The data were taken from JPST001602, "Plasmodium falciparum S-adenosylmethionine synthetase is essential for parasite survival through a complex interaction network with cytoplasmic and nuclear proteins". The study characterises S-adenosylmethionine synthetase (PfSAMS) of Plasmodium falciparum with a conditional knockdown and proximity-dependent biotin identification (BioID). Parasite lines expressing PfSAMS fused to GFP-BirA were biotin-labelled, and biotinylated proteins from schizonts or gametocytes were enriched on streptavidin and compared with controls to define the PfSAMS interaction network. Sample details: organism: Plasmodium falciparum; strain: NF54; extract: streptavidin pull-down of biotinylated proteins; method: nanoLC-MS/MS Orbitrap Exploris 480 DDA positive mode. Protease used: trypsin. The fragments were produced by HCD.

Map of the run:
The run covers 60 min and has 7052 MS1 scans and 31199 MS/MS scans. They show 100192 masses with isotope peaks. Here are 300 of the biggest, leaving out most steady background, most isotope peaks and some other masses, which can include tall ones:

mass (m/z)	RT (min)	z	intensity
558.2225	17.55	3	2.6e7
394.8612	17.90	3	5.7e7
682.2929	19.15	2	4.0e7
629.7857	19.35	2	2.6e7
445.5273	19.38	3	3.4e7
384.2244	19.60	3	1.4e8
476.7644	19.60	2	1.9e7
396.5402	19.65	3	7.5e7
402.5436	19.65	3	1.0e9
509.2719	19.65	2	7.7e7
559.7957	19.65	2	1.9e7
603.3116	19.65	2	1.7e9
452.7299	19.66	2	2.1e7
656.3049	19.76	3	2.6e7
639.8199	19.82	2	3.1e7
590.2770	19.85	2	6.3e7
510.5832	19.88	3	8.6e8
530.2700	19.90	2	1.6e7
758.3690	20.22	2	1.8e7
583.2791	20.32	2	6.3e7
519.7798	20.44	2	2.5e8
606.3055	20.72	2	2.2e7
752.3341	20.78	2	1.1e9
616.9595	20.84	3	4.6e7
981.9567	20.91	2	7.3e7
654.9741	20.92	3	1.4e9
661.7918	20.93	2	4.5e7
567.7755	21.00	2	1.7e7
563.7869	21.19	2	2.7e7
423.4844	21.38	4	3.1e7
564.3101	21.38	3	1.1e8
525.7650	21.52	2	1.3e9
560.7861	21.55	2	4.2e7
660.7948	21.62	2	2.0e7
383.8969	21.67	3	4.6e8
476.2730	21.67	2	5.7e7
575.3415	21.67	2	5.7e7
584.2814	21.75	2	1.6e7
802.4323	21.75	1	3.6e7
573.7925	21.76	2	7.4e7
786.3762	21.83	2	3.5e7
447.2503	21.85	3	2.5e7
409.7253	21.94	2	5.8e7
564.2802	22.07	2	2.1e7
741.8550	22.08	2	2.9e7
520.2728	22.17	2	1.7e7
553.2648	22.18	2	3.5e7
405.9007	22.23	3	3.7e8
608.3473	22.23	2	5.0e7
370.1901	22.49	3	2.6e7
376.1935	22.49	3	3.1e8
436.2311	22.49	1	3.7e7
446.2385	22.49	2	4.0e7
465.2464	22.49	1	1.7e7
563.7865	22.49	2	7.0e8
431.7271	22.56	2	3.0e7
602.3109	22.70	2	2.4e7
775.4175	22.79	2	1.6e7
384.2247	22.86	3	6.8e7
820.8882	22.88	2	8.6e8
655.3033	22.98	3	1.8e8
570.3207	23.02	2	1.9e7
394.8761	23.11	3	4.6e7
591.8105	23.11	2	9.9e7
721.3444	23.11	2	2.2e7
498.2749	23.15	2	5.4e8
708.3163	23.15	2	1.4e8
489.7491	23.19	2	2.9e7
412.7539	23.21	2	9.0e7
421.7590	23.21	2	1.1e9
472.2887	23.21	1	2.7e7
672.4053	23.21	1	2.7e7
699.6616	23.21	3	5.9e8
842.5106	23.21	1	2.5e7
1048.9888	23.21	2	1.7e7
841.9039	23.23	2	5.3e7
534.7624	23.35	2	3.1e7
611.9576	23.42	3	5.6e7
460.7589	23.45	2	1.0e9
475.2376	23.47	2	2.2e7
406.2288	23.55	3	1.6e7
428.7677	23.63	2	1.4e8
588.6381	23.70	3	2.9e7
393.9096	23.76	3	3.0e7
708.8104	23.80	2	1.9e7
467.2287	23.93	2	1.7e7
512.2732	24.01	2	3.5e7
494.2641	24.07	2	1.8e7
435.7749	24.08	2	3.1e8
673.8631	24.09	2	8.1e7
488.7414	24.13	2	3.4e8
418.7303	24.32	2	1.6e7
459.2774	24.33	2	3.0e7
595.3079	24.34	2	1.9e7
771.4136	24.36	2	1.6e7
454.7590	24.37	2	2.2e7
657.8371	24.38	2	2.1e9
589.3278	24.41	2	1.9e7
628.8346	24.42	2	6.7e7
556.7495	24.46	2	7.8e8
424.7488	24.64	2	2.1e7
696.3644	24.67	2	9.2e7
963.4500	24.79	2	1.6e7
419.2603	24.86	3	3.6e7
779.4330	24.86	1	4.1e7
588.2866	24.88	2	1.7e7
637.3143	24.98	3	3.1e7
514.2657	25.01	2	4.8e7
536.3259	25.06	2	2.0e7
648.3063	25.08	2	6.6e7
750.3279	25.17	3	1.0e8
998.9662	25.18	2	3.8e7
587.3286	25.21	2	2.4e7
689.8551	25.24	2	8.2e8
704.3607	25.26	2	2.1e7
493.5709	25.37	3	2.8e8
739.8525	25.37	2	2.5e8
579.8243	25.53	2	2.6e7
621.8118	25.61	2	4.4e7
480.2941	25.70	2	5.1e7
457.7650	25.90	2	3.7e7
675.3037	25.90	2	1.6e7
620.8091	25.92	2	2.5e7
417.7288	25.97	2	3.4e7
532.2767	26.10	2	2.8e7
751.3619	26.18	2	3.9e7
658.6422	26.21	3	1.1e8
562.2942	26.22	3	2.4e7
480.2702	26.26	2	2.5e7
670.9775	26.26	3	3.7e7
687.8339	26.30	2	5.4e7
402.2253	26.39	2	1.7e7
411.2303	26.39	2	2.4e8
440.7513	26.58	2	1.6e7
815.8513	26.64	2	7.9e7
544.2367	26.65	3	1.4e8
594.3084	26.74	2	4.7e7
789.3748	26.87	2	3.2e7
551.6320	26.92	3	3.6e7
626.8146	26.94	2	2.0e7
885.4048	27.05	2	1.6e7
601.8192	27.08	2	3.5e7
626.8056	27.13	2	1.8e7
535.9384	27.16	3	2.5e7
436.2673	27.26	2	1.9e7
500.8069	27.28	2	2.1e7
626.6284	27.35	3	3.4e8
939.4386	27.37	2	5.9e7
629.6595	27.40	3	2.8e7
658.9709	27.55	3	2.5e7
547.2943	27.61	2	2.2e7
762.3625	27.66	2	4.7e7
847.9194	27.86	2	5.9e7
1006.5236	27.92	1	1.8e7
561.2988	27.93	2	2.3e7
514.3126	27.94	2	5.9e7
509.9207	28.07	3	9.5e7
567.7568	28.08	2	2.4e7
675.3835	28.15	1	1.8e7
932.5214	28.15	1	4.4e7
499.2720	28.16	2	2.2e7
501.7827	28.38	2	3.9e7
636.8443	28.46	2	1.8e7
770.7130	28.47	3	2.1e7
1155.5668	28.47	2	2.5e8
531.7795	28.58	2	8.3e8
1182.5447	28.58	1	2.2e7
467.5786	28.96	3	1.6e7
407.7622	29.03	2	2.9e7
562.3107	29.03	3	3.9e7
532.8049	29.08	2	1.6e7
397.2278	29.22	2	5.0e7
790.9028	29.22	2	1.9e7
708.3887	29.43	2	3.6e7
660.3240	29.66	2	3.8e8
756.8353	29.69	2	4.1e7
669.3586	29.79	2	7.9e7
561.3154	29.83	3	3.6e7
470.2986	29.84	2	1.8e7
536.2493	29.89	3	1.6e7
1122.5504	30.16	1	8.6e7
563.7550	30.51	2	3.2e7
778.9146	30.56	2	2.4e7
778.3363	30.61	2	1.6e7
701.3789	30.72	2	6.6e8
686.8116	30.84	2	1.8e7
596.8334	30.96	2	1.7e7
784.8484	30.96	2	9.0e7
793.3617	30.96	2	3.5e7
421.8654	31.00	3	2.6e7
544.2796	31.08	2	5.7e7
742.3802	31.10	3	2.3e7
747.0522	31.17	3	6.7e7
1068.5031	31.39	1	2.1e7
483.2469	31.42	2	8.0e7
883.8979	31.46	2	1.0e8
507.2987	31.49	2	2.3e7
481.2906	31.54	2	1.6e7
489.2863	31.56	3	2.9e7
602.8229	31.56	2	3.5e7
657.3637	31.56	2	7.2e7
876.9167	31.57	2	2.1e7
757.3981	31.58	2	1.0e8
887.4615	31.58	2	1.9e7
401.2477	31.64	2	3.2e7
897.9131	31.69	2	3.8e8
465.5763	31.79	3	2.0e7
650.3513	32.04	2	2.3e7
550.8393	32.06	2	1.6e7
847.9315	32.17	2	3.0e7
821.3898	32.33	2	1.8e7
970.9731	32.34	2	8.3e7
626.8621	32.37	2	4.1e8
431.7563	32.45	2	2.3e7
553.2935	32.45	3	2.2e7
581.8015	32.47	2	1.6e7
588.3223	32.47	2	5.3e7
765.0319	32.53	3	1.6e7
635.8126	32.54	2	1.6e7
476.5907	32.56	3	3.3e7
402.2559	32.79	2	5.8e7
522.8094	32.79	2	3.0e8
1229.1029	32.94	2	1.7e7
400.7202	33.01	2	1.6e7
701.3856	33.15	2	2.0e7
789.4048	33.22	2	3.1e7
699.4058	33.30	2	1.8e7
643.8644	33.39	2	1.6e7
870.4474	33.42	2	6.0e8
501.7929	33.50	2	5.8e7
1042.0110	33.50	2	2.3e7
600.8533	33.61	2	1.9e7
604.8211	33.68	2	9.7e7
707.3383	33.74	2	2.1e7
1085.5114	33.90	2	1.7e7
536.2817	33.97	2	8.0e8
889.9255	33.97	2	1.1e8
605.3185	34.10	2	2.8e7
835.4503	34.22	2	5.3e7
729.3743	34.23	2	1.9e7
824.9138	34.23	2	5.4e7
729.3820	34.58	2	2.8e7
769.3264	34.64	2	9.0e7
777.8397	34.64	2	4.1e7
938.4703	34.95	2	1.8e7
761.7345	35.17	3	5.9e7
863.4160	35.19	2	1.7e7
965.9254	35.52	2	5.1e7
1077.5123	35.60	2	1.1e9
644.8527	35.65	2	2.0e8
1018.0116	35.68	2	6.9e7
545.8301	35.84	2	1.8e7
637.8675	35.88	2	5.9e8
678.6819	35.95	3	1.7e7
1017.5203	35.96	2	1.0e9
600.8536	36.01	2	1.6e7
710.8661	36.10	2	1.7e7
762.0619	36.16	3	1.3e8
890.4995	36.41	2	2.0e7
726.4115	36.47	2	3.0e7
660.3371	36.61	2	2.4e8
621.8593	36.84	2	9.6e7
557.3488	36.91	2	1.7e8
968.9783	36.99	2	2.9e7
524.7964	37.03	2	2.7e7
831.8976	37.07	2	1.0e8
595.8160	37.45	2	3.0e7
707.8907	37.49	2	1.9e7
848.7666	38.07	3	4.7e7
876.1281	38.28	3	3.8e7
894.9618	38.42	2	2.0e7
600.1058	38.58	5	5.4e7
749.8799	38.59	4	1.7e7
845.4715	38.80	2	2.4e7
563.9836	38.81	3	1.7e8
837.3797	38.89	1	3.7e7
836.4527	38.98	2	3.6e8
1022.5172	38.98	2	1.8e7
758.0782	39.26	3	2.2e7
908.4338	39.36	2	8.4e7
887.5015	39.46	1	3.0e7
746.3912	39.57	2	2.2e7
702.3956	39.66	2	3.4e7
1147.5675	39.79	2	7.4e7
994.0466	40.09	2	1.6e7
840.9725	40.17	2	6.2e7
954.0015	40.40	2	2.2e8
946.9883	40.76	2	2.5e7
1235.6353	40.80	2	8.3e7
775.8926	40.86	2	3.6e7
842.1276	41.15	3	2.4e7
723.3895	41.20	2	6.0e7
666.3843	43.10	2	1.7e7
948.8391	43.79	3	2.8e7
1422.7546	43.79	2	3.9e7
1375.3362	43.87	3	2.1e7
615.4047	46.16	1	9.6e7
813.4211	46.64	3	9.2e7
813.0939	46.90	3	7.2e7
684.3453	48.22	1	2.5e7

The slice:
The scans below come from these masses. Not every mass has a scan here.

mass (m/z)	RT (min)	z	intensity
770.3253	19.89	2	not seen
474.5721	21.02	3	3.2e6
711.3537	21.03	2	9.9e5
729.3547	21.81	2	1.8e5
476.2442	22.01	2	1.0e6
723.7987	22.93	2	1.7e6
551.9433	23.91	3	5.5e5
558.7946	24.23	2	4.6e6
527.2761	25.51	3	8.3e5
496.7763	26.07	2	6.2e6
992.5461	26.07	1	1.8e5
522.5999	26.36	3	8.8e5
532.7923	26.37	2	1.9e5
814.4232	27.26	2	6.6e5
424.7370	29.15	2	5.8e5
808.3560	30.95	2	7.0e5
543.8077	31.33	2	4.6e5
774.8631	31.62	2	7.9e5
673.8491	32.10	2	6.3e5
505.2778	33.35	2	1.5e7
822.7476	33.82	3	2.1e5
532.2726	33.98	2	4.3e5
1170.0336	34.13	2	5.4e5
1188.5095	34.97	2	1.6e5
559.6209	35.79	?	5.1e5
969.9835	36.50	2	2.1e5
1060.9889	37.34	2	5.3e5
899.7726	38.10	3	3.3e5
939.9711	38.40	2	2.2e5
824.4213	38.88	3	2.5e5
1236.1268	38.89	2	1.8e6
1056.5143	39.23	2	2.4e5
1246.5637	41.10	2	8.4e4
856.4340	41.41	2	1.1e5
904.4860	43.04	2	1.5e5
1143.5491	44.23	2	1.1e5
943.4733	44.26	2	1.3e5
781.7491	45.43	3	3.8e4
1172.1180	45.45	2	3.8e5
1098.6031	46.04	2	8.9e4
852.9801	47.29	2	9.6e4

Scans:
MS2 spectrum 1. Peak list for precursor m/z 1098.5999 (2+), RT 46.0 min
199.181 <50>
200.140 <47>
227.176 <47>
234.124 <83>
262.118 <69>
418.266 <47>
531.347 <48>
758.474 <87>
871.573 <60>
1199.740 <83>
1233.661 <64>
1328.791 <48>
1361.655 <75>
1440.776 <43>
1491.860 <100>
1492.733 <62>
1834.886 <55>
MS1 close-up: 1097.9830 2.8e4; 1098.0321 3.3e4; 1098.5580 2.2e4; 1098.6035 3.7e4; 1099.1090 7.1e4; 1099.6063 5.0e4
Interpretation: LLNSNYYETNIINILGTIK
Confidence: probable
Fragment assignments: 1491.860 y(13) | 758.474 y(7) | 1199.740 y(11) | 871.573 y(8) | 199.181 a(2) | 531.347 y(5) | 1328.791 y(12) | 418.266 y(4) | 227.176 b(2)

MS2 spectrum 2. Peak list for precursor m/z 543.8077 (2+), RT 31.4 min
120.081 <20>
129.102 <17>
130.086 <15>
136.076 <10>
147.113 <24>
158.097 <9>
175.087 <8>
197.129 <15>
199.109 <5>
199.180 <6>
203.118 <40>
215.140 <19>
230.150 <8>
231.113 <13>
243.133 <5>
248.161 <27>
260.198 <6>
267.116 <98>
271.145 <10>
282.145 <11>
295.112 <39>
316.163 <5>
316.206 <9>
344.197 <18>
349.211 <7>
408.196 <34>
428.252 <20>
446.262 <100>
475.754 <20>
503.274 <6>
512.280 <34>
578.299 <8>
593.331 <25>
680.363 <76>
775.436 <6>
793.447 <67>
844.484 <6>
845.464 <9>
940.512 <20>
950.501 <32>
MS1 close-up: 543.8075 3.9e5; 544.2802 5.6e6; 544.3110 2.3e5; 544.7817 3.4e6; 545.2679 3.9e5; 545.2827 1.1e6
Interpretation: EIEDLNLLK
Confidence: probable
Fragment assignments: 147.113 y(1) | 940.512 b(8) | 215.140 a(2) | 129.102 y(1)-H2O | 130.086 y(1)-NH3 | 349.211 y(6)-H2O(2+) | 844.484 y(7) | 260.198 y(2) | 243.133 b(2)
Another precursor seems to contribute: M[+15.9949]FLSFPTTK (2+), giving 248.161 y(2) | 295.112 b(2) | 408.196 b(3) | 446.262 y(4) | 593.331 y(5) | 680.363 y(6) | 793.447 y(7)

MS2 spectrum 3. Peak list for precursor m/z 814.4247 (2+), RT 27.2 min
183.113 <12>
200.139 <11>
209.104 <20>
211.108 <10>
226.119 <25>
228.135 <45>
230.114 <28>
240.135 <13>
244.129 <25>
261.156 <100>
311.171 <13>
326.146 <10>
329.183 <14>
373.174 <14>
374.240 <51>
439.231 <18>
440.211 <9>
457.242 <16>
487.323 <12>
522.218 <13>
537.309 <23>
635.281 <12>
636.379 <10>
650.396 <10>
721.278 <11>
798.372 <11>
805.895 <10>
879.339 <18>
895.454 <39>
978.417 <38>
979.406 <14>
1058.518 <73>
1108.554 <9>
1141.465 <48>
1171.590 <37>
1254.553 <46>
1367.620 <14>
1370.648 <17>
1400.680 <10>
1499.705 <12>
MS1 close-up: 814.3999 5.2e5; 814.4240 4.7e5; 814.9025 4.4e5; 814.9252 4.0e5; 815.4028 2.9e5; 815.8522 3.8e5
Interpretation: LNTQIYGSDVYINK
Confidence: confident
Fragment assignments: 261.156 y(2) | 1058.518 y(9) | 374.240 y(3) | 228.135 b(2) | 895.454 y(8) | 230.114 int TQ | 244.129 y(2)-NH3 | 537.309 y(4) | 439.231 b(4)-H2O | 457.242 b(4) | 329.183 b(3) | 311.171 b(3)-H2O | 200.139 a(2) | 211.108 b(2)-NH3 | 636.379 y(5) | 440.211 b(4)-NH3

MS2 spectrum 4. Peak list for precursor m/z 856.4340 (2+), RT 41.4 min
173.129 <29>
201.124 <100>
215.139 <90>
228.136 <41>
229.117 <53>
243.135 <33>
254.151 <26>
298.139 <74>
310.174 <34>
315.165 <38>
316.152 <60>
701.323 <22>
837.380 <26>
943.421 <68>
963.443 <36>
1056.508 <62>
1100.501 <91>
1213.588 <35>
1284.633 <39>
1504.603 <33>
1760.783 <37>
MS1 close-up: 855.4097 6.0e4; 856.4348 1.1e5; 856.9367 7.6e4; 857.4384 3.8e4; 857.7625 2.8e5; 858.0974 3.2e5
Interpretation: DLSINLLNEFNEYK
Confidence: probable
Fragment assignments: 201.124 a(2) | 298.139 b(3)-H2O | 943.421 y(7) | 1056.508 y(8) | 316.152 b(3) | 229.117 b(2) | 228.136 int IN | 315.165 int SIN | 310.174 y(2)

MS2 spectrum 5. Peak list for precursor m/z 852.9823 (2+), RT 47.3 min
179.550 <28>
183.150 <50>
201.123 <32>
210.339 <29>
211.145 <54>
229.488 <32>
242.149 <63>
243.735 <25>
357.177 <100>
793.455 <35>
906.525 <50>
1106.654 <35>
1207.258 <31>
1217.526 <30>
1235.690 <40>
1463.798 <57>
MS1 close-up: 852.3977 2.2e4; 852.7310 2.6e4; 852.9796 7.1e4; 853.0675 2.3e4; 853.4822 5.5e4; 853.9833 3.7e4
Interpretation: IQDIESILSEAFVLK
Confidence: probable
Fragment assignments: 357.177 b(3) | 242.149 b(2) | 1463.798 y(13) | 906.525 y(8) | 1235.690 y(11) | 793.455 y(7) | 1106.654 y(10) | 201.123 int SI

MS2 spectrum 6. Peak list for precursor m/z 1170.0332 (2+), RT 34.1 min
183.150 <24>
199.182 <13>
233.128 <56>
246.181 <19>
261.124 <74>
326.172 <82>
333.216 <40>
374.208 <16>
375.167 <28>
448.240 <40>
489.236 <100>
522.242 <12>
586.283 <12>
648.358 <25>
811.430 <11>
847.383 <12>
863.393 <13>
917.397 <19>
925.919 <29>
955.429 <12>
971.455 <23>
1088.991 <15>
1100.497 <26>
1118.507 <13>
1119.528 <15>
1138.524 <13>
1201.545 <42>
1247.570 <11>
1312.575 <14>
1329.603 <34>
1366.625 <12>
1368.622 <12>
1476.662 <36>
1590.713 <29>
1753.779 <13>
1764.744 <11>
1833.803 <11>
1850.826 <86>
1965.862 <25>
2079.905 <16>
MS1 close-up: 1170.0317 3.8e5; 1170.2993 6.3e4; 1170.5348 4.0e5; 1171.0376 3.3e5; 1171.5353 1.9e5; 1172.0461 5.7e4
Interpretation: YPIDPYNFQTEC[+57.0215]YSIDSVK
Confidence: confident
Fragment assignments: 489.236 b(4) | 1850.826 y(15) | 326.172 int PID | 261.124 b(2) | 233.128 a(2) | 1201.545 y(10) | 333.216 y(3) | 448.240 y(4) | 1476.662 y(12) | 1329.603 y(11) | 1590.713 y(13) | 925.919 y(15)(2+) | 375.167 int PYN | 1100.497 y(9) | 648.358 y(6) | 1965.862 y(16) | 971.455 y(8) | 917.397 y(15)-NH3(2+) | 246.181 y(2) | 374.208 b(3) | 1312.575 y(11)-NH3 | 863.393 b(7) | 1138.524 b(9) | 1753.779 y(14) | 1368.622 b(11) | 586.283 b(5) | 1833.803 y(15)-NH3 | 811.430 y(7)

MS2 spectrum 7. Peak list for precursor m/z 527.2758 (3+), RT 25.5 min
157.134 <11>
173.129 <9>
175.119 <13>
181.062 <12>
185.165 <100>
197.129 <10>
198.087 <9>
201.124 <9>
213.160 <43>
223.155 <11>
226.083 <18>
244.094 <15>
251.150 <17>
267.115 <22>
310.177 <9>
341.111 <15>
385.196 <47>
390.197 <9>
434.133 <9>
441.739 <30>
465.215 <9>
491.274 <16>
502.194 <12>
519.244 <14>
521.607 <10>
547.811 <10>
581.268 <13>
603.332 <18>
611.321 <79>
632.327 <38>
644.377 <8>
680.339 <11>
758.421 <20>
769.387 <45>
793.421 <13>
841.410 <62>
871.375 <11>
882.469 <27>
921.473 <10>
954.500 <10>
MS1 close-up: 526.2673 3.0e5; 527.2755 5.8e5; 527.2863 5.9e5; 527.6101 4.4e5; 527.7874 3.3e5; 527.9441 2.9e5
Interpretation: QNDQLVIHLENEK
Confidence: confident
Fragment assignments: 385.196 y(6)(2+) | 769.387 y(6) | 632.327 y(5) | 441.739 y(7)(2+) | 882.469 y(7) | 226.083 b(2)-NH3 | 603.332 y(10)-NH3(2+) | 491.274 y(8)(2+) | 341.111 b(3)-NH3 | 519.244 y(4) | 793.421 b(7)-H2O | 581.268 b(5)-H2O | 680.339 b(6)-H2O | 547.811 y(9)(2+) | 521.607 precursor-NH3(3+) | 390.197 y(3)

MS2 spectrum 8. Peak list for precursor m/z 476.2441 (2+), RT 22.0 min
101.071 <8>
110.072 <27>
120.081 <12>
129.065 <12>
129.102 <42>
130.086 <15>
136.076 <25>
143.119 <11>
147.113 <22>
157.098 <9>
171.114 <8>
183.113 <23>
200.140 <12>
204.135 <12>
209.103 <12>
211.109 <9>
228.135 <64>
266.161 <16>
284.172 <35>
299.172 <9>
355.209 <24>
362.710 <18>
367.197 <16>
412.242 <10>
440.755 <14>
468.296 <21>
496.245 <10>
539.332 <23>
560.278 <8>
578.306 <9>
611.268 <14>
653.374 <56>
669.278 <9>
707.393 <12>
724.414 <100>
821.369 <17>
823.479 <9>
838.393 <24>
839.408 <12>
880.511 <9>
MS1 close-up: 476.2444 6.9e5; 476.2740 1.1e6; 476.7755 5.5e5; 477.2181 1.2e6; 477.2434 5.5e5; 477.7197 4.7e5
Interpretation: INLDEYGK
Confidence: confident
Fragment assignments: 228.135 b(2) | 129.102 y(1)-H2O | 136.076 imm Y | 838.393 y(7) | 147.113 y(1) | 821.369 y(7)-NH3 | 367.197 y(3) | 130.086 y(1)-NH3 | 611.268 y(5) | 200.140 a(2) | 204.135 y(2) | 496.245 y(4) | 211.109 b(2)-NH3

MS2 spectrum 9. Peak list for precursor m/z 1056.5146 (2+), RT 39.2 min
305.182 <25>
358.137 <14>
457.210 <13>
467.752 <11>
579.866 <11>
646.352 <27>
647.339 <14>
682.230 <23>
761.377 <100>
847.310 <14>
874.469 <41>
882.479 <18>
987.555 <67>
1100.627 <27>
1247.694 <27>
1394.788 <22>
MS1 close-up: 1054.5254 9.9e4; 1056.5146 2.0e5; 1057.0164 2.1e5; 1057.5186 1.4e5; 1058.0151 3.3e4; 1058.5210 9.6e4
Interpretation: EGEEGDTFFILIDGNAVASK
Confidence: probable
Fragment assignments: 761.377 y(8) | 987.555 y(10) | 874.469 y(9) | 1247.694 y(12) | 646.352 y(7) | 1100.627 y(11) | 305.182 y(3) | 1394.788 y(13) | 358.137 int DGNA | 847.310 b(8)-H2O

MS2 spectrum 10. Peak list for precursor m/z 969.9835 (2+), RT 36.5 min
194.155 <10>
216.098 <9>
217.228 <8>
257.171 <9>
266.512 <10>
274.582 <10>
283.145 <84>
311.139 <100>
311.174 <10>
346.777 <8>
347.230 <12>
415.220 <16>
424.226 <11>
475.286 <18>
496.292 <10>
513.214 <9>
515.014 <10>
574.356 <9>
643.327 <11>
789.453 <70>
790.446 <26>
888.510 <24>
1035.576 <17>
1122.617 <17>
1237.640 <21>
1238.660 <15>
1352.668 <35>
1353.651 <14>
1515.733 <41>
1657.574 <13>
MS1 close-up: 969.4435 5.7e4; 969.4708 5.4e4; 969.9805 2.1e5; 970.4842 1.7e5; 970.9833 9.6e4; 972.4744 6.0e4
Interpretation: YFIYDDSFVGGTVQSLK
Confidence: confident
Fragment assignments: 311.139 b(2) | 283.145 a(2) | 789.453 y(8) | 1515.733 y(14) | 1352.668 y(13) | 888.510 y(9) | 1237.640 y(12) | 475.286 y(4) | 1035.576 y(10) | 1122.617 y(11) | 347.230 y(3) | 424.226 b(3) | 574.356 y(5) | 216.098 int QS

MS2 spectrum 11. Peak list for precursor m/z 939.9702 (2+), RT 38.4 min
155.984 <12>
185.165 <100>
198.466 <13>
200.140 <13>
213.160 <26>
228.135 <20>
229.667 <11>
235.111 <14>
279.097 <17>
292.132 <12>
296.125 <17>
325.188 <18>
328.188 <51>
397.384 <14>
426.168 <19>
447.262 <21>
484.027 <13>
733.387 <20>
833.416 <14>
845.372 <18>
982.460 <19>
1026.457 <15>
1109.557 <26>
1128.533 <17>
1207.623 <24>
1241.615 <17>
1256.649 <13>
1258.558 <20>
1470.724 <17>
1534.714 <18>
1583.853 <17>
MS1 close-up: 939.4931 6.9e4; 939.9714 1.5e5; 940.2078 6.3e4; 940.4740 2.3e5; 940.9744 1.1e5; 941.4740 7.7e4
Interpretation: VIDFYIEEHPLNLYN
Confidence: confident
Fragment assignments: 185.165 a(2) | 328.188 b(3) | 213.160 b(2) | 228.135 int LN | 733.387 y(6) | 426.168 int DFY | 982.460 y(8)-NH3 | 1534.714 y(12)-NH3 | 325.188 int PLN | 1128.533 y(9) | 296.125 y(2) | 1241.615 y(10) | 1470.724 b(12) | 279.097 y(2)-NH3 | 200.140 int LN-CO

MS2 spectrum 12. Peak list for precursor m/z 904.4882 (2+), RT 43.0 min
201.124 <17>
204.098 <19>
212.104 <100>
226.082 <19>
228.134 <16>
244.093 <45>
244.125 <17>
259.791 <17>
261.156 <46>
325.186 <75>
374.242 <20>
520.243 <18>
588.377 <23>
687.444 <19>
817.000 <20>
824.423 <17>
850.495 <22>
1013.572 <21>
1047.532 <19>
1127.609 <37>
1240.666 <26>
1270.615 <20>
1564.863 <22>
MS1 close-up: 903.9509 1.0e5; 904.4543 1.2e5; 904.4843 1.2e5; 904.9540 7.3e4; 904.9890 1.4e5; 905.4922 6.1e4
Interpretation: DQPNLINYYVTLINK
Confidence: confident
Fragment assignments: 212.104 int PN | 325.186 int PNL | 261.156 y(2) | 244.093 b(2) | 1127.609 y(9) | 588.377 y(5) | 850.495 y(7) | 1564.863 y(13) | 1013.572 y(8) | 374.242 y(3) | 226.082 b(2)-H2O | 687.444 y(6) | 201.124 int VT | 244.125 y(2)-NH3 | 228.134 int NL

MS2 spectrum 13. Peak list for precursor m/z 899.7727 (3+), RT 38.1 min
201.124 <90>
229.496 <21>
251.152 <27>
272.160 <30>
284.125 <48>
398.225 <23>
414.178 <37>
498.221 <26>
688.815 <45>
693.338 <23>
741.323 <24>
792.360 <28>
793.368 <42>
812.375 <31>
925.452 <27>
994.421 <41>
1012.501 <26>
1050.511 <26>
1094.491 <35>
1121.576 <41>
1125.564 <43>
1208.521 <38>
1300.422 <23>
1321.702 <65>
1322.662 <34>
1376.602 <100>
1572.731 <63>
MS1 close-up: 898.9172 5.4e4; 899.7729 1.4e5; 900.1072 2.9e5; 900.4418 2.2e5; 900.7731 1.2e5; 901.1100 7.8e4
Interpretation: SIANNVEFHLPVPADVDSPHFQTY
Confidence: probable
Fragment assignments: 1376.602 y(12) | 201.124 b(2) | 1321.702 b(12) | 1572.731 y(14) | 284.125 int PAD | 688.815 y(12)(2+) | 1125.564 b(10) | 994.421 y(8) | 1208.521 y(10) | 414.178 int EFH | 272.160 b(3) | 792.360 y(6) | 251.152 int HL | 1012.501 b(9) | 498.221 int PADVD

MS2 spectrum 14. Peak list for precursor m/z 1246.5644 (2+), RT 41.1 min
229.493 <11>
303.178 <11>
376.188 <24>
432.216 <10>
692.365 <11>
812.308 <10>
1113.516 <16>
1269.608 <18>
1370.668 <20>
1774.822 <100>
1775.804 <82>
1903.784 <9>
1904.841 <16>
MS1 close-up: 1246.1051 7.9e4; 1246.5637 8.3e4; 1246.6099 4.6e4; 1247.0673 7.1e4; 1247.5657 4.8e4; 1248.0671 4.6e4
Interpretation: LMDTQEPC[+57.0215]FTGVYEEFIEGAR
Confidence: probable
Fragment assignments: 1774.822 y(15) | 1370.668 y(12) | 1269.608 y(11) | 1113.516 y(9) | 303.178 y(3) | 692.365 y(6) | 432.216 y(4)

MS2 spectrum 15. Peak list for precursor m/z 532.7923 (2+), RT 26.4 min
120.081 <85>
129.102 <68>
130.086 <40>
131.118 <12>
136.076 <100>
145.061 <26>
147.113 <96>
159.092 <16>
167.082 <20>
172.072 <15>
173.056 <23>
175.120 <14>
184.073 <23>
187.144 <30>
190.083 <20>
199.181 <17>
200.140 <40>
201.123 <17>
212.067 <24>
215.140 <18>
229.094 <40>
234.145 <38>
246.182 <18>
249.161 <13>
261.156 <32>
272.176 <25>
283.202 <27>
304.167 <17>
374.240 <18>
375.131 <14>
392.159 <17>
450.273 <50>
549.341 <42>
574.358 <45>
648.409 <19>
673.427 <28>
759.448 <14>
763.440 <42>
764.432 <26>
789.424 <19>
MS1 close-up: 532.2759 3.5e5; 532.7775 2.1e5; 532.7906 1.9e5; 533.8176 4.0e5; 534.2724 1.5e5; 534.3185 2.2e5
Interpretation: NNYVSLLNK
Confidence: confident
Fragment assignments: 136.076 imm Y | 147.113 y(1) | 129.102 y(1)-H2O | 574.358 y(5) | 130.086 y(1)-NH3 | 229.094 b(2) | 261.156 y(2) | 673.427 y(6) | 212.067 b(2)-NH3 | 374.240 y(3) | 392.159 b(3) | 375.131 b(3)-NH3
Another precursor seems to contribute: DGQDVVGFVK (2+), giving 173.056 b(2) | 246.182 y(2) | 450.273 y(4) | 549.341 y(5) | 648.409 y(6) | 763.440 y(7)

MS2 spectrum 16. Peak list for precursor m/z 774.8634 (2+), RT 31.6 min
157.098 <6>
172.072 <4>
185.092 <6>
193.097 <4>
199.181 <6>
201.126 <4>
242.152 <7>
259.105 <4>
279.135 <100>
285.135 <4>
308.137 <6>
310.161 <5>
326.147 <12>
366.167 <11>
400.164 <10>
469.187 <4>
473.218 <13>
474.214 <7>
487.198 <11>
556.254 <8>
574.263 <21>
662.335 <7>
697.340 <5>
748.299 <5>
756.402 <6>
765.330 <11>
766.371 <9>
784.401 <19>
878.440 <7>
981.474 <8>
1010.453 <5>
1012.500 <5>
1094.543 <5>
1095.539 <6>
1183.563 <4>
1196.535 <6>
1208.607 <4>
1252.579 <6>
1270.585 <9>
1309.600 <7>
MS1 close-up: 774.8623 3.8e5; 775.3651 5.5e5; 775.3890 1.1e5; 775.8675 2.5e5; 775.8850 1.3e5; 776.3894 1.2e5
Interpretation: TSHFTPLPMGNSPY
Confidence: confident
Fragment assignments: 279.135 y(2) | 574.263 b(5) | 784.401 b(7) | 473.218 b(4) | 326.147 b(3) | 765.330 y(7) | 487.198 int PMGNS | 366.167 y(3) | 400.164 int PMGN | 1270.585 b(12) | 556.254 b(5)-H2O | 1252.579 b(12)-H2O | 756.402 a(7) | 185.092 int SP | 157.098 int SP-CO | 308.137 b(3)-H2O | 748.299 y(7)-NH3 | 1012.500 b(9) | 1183.563 b(11) | 172.072 int GN | 285.135 int HF | 259.105 int GNS

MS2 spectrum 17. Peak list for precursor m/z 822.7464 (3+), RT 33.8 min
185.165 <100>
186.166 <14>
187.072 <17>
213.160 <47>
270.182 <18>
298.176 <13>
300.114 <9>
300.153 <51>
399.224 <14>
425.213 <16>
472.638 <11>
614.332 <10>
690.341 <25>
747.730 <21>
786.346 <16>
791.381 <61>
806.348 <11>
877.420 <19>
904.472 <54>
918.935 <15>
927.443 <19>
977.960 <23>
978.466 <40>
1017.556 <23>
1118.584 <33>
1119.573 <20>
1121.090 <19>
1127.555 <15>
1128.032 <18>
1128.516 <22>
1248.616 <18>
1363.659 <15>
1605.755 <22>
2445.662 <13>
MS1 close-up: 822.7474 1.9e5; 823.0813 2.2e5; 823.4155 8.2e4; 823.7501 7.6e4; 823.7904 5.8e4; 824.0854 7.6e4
Interpretation: VLGELTTFNEDETIITHQYSR
Confidence: confident
Fragment assignments: 185.165 a(2) | 791.381 y(6) | 904.472 y(7) | 213.160 b(2) | 978.466 y(16)(2+)+i | 1118.584 y(9) | 690.341 y(5) | 977.960 y(16)(2+) | 1017.556 y(8) | 1605.755 y(13) | 927.443 y(15)(2+) | 270.182 b(3) | 187.072 int GE | 425.213 y(3) | 918.935 y(15)-NH3(2+) | 1127.555 y(19)(2+) | 399.224 b(4) | 186.166 a(2)+i

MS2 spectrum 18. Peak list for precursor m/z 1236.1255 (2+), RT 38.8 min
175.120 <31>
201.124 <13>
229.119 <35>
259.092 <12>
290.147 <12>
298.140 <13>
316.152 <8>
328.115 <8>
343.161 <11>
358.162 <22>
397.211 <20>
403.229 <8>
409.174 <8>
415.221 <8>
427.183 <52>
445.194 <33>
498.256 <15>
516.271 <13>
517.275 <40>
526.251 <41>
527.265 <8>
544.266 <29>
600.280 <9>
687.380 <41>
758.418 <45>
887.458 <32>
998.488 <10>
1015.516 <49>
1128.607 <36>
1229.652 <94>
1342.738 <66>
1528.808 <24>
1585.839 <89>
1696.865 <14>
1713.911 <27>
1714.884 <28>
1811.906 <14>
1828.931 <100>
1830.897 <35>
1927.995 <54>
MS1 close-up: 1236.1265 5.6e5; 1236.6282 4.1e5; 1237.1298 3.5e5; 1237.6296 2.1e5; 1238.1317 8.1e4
Interpretation: VEESVVN[+0.9840]QGWITLQEAGINLDR
Confidence: probable
Also possible: VEESVVNQ[+0.9840]GWITLQEAGINLDR (unlikely)
Fragment assignments (top candidate): 1828.931 y(16) | 1229.652 y(11) | 1585.839 y(14) | 1342.738 y(12) | 1927.995 y(17) | 427.183 b(4)-H2O | 1015.516 y(9) | 758.418 y(7) | 526.251 b(5)-H2O | 687.380 y(6) | 517.275 y(4) | 1128.607 y(10) | 229.119 b(2) | 445.194 b(4) | 887.458 y(8) | 175.120 y(1) | 544.266 b(5) | 1713.911 y(15) | 1528.808 y(13) | 358.162 b(3) | 1696.865 y(15)-NH3 | 1811.906 y(16)-NH3 | 298.140 int ESV-H2O | 201.124 a(2) | 516.271 a(5) | 290.147 y(2) | 259.092 int EE | 343.161 int VN[+0.9840]Q | 998.488 y(9)-NH3 | 415.221 int ESVV | 403.229 y(3) | 316.152 int ESV

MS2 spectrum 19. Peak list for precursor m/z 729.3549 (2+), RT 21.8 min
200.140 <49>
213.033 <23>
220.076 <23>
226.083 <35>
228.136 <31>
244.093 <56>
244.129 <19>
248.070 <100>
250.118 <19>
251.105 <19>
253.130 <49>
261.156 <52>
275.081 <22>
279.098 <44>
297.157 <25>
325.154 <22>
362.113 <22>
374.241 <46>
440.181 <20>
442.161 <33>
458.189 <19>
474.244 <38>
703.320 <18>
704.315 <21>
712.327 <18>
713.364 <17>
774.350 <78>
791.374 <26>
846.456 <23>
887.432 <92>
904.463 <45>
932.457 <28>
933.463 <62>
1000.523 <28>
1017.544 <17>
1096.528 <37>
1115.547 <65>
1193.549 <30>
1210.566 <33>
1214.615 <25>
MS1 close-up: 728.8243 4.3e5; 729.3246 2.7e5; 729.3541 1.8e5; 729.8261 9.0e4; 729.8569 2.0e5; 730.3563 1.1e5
Interpretation: ENVDIIANDQGNR
Confidence: confident
Fragment assignments: 887.432 y(8) | 774.350 y(7) | 1115.547 y(10) | 244.093 b(2) | 474.244 y(4) | 226.083 b(2)-H2O | 1000.523 y(9) | 1214.615 y(11) | 325.154 b(3)-H2O | 440.181 b(4)-H2O | 458.189 b(4) | 703.320 y(6)

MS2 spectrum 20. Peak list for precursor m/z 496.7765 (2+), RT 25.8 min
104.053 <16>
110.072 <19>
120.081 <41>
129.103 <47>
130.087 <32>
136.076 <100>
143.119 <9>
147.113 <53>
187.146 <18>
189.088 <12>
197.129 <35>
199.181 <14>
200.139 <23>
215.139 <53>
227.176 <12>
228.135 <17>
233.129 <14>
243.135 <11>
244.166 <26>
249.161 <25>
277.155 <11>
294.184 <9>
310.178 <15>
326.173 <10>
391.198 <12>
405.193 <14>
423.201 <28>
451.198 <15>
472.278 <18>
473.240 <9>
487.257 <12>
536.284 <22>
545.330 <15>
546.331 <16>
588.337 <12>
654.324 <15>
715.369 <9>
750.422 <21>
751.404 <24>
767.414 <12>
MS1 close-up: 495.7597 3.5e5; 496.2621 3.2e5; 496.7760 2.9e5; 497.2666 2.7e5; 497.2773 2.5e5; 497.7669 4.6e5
Interpretation: EITINQFK
Confidence: confident
Fragment assignments: 147.113 y(1) | 215.139 a(2) | 129.103 y(1)-H2O | 120.081 imm F | 130.087 y(1)-NH3 | 536.284 y(4) | 750.422 y(6) | 277.155 y(2)-NH3 | 243.135 b(2) | 326.173 b(3)-H2O | 294.184 y(2)

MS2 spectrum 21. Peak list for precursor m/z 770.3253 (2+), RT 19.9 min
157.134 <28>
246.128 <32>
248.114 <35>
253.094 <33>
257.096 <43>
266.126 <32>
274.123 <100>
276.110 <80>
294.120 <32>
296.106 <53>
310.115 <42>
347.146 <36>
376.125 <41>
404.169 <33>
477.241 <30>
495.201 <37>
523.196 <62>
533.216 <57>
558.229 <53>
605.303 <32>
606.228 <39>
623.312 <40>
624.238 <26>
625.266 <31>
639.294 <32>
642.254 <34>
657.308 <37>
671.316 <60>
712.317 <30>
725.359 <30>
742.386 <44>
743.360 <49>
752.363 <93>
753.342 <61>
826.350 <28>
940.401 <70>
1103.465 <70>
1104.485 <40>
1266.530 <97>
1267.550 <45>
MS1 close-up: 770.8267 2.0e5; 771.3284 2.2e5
Interpretation: LC[+57.0215]YYNNSEGYEK
Confidence: probable
Fragment assignments: 274.123 b(2) | 1266.530 y(10) | 1103.465 y(9) | 940.401 y(8) | 246.128 a(2) | 712.317 y(6)

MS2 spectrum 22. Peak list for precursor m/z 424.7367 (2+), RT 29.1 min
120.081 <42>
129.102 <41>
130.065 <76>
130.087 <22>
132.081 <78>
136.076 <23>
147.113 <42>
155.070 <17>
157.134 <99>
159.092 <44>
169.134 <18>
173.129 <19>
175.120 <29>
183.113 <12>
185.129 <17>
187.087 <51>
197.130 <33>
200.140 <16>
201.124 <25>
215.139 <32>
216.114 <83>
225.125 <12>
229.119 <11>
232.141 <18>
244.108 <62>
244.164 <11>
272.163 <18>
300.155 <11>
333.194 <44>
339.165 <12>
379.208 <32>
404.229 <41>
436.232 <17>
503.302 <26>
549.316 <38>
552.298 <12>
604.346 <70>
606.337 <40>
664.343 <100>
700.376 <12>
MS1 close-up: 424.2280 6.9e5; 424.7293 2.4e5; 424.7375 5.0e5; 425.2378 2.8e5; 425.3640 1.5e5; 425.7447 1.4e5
Interpretation: ALDLFNR
Confidence: probable
Fragment assignments: 664.343 y(5) | 157.134 a(2) | 120.081 imm F | 549.316 y(4) | 175.120 y(1) | 272.163 a(3) | 185.129 b(2) | 436.232 y(3) | 300.155 b(3)

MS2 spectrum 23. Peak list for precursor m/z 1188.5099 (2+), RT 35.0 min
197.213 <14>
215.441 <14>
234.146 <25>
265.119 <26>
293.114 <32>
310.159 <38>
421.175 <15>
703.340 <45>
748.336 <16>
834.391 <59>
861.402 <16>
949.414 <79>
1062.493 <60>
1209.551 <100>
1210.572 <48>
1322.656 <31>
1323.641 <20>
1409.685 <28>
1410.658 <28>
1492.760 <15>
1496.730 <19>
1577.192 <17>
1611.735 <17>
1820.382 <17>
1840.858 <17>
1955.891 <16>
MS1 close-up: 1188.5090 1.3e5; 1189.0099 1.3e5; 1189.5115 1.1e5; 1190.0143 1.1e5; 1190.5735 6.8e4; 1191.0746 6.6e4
Interpretation: YEQDNDDSSLFLDMK[+226.0776]DSK
Confidence: probable
Fragment assignments: 1209.551 y(8) | 949.414 y(6) | 1062.493 y(7) | 834.391 y(5) | 703.340 y(4) | 293.114 b(2) | 1322.656 y(9) | 1409.685 y(10) | 265.119 a(2) | 234.146 y(2) | 1496.730 y(11) | 1611.735 y(12) | 421.175 b(3)

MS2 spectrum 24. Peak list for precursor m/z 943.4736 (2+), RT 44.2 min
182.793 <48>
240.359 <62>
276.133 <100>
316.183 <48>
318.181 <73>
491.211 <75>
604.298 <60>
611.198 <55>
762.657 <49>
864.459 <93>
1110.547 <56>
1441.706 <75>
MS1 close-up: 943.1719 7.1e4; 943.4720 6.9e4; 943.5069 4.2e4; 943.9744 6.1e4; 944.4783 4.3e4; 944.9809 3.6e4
Interpretation: GLFQYLNADFILNDDK
Confidence: probable
Fragment assignments: 864.459 y(7) | 491.211 y(4) | 318.181 b(3) | 604.298 y(5)

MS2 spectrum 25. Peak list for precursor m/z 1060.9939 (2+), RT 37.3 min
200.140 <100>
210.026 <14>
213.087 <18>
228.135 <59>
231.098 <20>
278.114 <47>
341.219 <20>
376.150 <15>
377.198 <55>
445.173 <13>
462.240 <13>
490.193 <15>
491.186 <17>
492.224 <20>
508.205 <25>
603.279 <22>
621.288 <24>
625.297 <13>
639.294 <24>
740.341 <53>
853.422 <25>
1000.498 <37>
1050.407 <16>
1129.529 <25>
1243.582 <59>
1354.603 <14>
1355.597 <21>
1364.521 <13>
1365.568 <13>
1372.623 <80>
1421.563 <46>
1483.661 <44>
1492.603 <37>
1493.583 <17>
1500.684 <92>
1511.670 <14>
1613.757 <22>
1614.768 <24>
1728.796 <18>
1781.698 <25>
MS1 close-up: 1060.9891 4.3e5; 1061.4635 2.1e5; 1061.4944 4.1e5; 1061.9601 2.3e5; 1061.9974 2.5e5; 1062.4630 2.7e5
Interpretation: ETYNIQENEFLTFDAMR
Confidence: probable
Fragment assignments: 200.140 int NI-CO | 1500.684 y(12) | 1372.623 y(11) | 1243.582 y(10) | 228.135 int NI | 377.198 y(3) | 740.341 y(6) | 278.114 int YN | 1483.661 y(12)-NH3 | 1000.498 y(8) | 1129.529 y(9) | 508.205 b(4) | 853.422 y(7) | 621.288 b(5) | 1614.768 y(13)+i | 639.294 y(5) | 1613.757 y(13) | 603.279 b(5)-H2O | 1355.597 y(11)-NH3 | 492.224 y(4) | 231.098 b(2) | 213.087 b(2)-H2O | 490.193 b(4)-H2O | 376.150 b(3)-H2O | 1354.603 y(11)-H2O

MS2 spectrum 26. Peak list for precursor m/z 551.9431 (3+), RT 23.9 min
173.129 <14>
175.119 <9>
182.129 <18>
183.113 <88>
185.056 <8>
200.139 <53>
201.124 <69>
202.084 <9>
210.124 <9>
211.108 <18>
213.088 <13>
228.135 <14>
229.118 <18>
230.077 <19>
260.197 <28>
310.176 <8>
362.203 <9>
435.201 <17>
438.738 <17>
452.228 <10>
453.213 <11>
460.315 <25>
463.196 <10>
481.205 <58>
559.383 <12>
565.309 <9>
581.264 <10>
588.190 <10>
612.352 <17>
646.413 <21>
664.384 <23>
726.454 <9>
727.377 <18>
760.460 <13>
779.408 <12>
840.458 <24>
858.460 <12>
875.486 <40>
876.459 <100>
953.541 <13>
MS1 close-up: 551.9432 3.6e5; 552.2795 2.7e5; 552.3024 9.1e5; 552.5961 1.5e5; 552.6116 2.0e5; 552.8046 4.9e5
Interpretation: IDDNNEIIDIHTNK
Confidence: probable
Fragment assignments: 201.124 a(2) | 840.458 y(7) | 229.118 b(2) | 727.377 y(6) | 211.108 b(2)-H2O | 612.352 y(5) | 953.541 y(8) | 362.203 y(3)

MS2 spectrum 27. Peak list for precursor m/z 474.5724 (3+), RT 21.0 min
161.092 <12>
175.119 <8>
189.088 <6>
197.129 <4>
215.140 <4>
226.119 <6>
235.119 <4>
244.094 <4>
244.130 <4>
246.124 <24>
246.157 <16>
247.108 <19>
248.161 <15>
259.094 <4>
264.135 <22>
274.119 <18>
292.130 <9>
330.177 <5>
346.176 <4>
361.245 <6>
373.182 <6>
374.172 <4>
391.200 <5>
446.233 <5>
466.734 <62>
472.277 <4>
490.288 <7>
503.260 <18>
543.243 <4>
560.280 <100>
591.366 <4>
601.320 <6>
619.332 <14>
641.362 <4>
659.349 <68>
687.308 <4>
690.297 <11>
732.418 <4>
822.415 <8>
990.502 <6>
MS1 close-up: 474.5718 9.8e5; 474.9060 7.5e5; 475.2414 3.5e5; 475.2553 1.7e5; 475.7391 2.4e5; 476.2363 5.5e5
Interpretation: STDKEEIEELTK
Confidence: confident
Fragment assignments: 248.161 y(2) | 619.332 y(5) | 161.092 a(2) | 690.297 b(6) | 490.288 y(4) | 601.320 y(5)-H2O | 990.502 y(8) | 189.088 b(2) | 361.245 y(3) | 732.418 y(6) | 543.243 b(5)-H2O | 472.277 y(4)-H2O

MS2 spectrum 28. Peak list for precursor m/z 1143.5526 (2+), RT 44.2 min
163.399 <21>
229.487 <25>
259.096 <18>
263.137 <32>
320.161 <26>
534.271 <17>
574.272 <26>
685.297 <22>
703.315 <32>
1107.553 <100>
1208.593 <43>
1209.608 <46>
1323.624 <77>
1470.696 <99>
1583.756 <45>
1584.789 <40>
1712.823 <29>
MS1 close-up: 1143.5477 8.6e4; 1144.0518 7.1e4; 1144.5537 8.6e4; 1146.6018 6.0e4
Interpretation: LTTEEELFDTPLSFEEVMR
Confidence: probable
Fragment assignments: 1107.553 y(9) | 1470.696 y(12) | 1323.624 y(11) | 1208.593 y(10) | 703.315 b(6) | 1712.823 y(14) | 574.272 b(5) | 534.271 y(4)

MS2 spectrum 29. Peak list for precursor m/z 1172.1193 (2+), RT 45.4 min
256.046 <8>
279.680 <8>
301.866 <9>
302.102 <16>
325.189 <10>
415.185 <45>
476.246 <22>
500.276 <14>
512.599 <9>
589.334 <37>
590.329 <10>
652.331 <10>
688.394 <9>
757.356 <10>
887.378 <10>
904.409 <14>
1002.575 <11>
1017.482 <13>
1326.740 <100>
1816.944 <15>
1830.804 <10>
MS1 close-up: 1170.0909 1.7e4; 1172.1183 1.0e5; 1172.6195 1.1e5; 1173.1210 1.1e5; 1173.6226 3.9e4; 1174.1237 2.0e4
Interpretation: IDADIFDNLPNLNSLVLTNNK
Confidence: probable
Fragment assignments: 1326.740 y(12) | 415.185 b(4) | 589.334 y(5) | 476.246 y(4) | 302.102 int DAD | 904.409 b(8) | 1017.482 b(9) | 1002.575 y(9) | 325.189 int NLP | 887.378 b(8)-NH3 | 688.394 y(6)

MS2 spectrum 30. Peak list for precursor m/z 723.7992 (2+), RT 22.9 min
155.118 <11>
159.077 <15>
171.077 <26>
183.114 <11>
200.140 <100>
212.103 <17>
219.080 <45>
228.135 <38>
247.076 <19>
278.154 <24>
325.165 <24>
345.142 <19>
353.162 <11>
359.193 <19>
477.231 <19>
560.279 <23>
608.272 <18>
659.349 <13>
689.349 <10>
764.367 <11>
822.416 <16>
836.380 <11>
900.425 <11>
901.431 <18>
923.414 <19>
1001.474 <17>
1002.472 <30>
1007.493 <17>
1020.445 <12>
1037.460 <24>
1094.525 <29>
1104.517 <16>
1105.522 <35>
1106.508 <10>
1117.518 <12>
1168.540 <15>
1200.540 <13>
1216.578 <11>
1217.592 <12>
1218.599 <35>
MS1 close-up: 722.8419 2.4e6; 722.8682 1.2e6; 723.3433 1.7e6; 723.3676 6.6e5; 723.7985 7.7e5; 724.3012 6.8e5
Interpretation: DMYNSDIMSNEK
Confidence: confident
Fragment assignments: 219.080 a(2) | 1037.460 y(9) | 247.076 b(2) | 923.414 y(8) | 477.231 y(4) | 608.272 y(5) | 1020.445 y(9)-NH3 | 836.380 y(7)

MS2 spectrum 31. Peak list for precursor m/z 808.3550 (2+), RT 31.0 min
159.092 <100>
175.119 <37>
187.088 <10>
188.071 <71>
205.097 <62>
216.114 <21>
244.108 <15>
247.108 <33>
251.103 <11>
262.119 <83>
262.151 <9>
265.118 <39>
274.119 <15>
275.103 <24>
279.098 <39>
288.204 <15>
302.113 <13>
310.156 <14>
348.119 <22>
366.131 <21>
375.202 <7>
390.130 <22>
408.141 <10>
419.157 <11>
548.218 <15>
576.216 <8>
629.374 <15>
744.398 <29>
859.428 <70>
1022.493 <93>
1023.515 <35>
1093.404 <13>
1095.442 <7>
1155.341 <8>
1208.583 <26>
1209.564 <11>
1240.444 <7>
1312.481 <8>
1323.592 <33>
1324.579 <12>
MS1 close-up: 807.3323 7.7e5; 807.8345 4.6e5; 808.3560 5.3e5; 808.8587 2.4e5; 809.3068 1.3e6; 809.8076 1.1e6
Interpretation: EYDWYDDNNIIR
Confidence: confident
Fragment assignments: 159.092 imm W | 1022.493 y(8) | 859.428 y(7) | 279.098 int YD | 265.118 a(2) | 175.119 y(1) | 1323.592 y(10) | 744.398 y(6) | 275.103 b(2)-H2O | 390.130 b(3)-H2O | 274.119 int DW-CO | 288.204 y(2) | 629.374 y(5) | 302.113 int DW | 251.103 int YD-CO | 408.141 b(3)

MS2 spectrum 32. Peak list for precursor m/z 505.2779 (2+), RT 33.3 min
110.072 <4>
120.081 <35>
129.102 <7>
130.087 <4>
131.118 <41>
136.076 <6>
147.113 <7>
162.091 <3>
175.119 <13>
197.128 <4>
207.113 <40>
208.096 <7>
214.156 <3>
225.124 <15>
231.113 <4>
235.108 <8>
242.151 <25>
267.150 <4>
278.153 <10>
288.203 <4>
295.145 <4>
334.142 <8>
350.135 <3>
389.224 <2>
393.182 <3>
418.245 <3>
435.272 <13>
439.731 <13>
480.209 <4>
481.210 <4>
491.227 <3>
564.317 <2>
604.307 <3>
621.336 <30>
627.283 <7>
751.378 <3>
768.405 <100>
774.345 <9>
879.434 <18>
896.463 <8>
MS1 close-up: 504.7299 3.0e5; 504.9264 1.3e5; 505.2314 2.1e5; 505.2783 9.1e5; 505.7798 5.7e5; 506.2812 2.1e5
Interpretation: LQFGEFIR
Confidence: confident
Fragment assignments: 768.405 y(6) | 120.081 imm F | 621.336 y(5) | 242.151 b(2) | 879.434 y(7)-NH3 | 225.124 b(2)-NH3 | 435.272 y(3) | 175.119 y(1) | 439.731 y(7)-H2O(2+) | 896.463 y(7) | 334.142 int FGE | 481.210 int FGEF | 288.203 y(2) | 418.245 y(3)-NH3 | 751.378 y(6)-NH3 | 214.156 a(2) | 604.307 y(5)-NH3 | 564.317 y(4)
Another precursor seems to contribute: SFFFSDMK (2+), giving 147.113 y(1) | 235.108 b(2) | 278.153 y(2) | 393.182 y(3) | 480.209 y(4) | 627.283 y(5) | 774.345 y(6)

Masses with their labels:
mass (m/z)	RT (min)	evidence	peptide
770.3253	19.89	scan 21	LC[+57.0215]YYNNSEGYEK
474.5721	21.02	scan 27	STDKEEIEELTK
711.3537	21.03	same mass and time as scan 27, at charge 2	STDKEEIEELTK
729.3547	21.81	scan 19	ENVDIIANDQGNR
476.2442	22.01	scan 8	INLDEYGK
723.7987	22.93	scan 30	DMYNSDIMSNEK
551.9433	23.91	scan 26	IDDNNEIIDIHTNK
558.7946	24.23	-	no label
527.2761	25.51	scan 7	QNDQLVIHLENEK
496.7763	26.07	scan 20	EITINQFK
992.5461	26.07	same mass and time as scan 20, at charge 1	EITINQFK
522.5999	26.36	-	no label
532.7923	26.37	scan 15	NNYVSLLNK
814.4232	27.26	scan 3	LNTQIYGSDVYINK
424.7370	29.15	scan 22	ALDLFNR
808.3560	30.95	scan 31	EYDWYDDNNIIR
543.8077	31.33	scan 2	EIEDLNLLK
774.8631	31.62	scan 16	TSHFTPLPMGNSPY
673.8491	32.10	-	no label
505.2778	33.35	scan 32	LQFGEFIR
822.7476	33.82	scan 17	VLGELTTFNEDETIITHQYSR
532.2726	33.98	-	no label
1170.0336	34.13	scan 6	YPIDPYNFQTEC[+57.0215]YSIDSVK
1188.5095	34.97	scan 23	YEQDNDDSSLFLDMK[+226.0776]DSK
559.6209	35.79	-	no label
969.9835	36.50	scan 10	YFIYDDSFVGGTVQSLK
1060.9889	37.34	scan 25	ETYNIQENEFLTFDAMR
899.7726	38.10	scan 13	SIANNVEFHLPVPADVDSPHFQTY
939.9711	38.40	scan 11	VIDFYIEEHPLNLYN
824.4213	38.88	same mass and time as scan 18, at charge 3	VEESVVN[+0.9840]QGWITLQEAGINLDR (site uncertain)
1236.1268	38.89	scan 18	VEESVVN[+0.9840]QGWITLQEAGINLDR (site uncertain)
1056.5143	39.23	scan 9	EGEEGDTFFILIDGNAVASK
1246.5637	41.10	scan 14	LMDTQEPC[+57.0215]FTGVYEEFIEGAR
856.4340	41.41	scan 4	DLSINLLNEFNEYK
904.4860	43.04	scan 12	DQPNLINYYVTLINK
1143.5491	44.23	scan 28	LTTEEELFDTPLSFEEVMR
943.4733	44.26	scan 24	GLFQYLNADFILNDDK
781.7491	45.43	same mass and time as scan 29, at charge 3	IDADIFDNLPNLNSLVLTNNK
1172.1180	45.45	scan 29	IDADIFDNLPNLNSLVLTNNK
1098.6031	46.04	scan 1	LLNSNYYETNIINILGTIK
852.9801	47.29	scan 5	IQDIESILSEAFVLK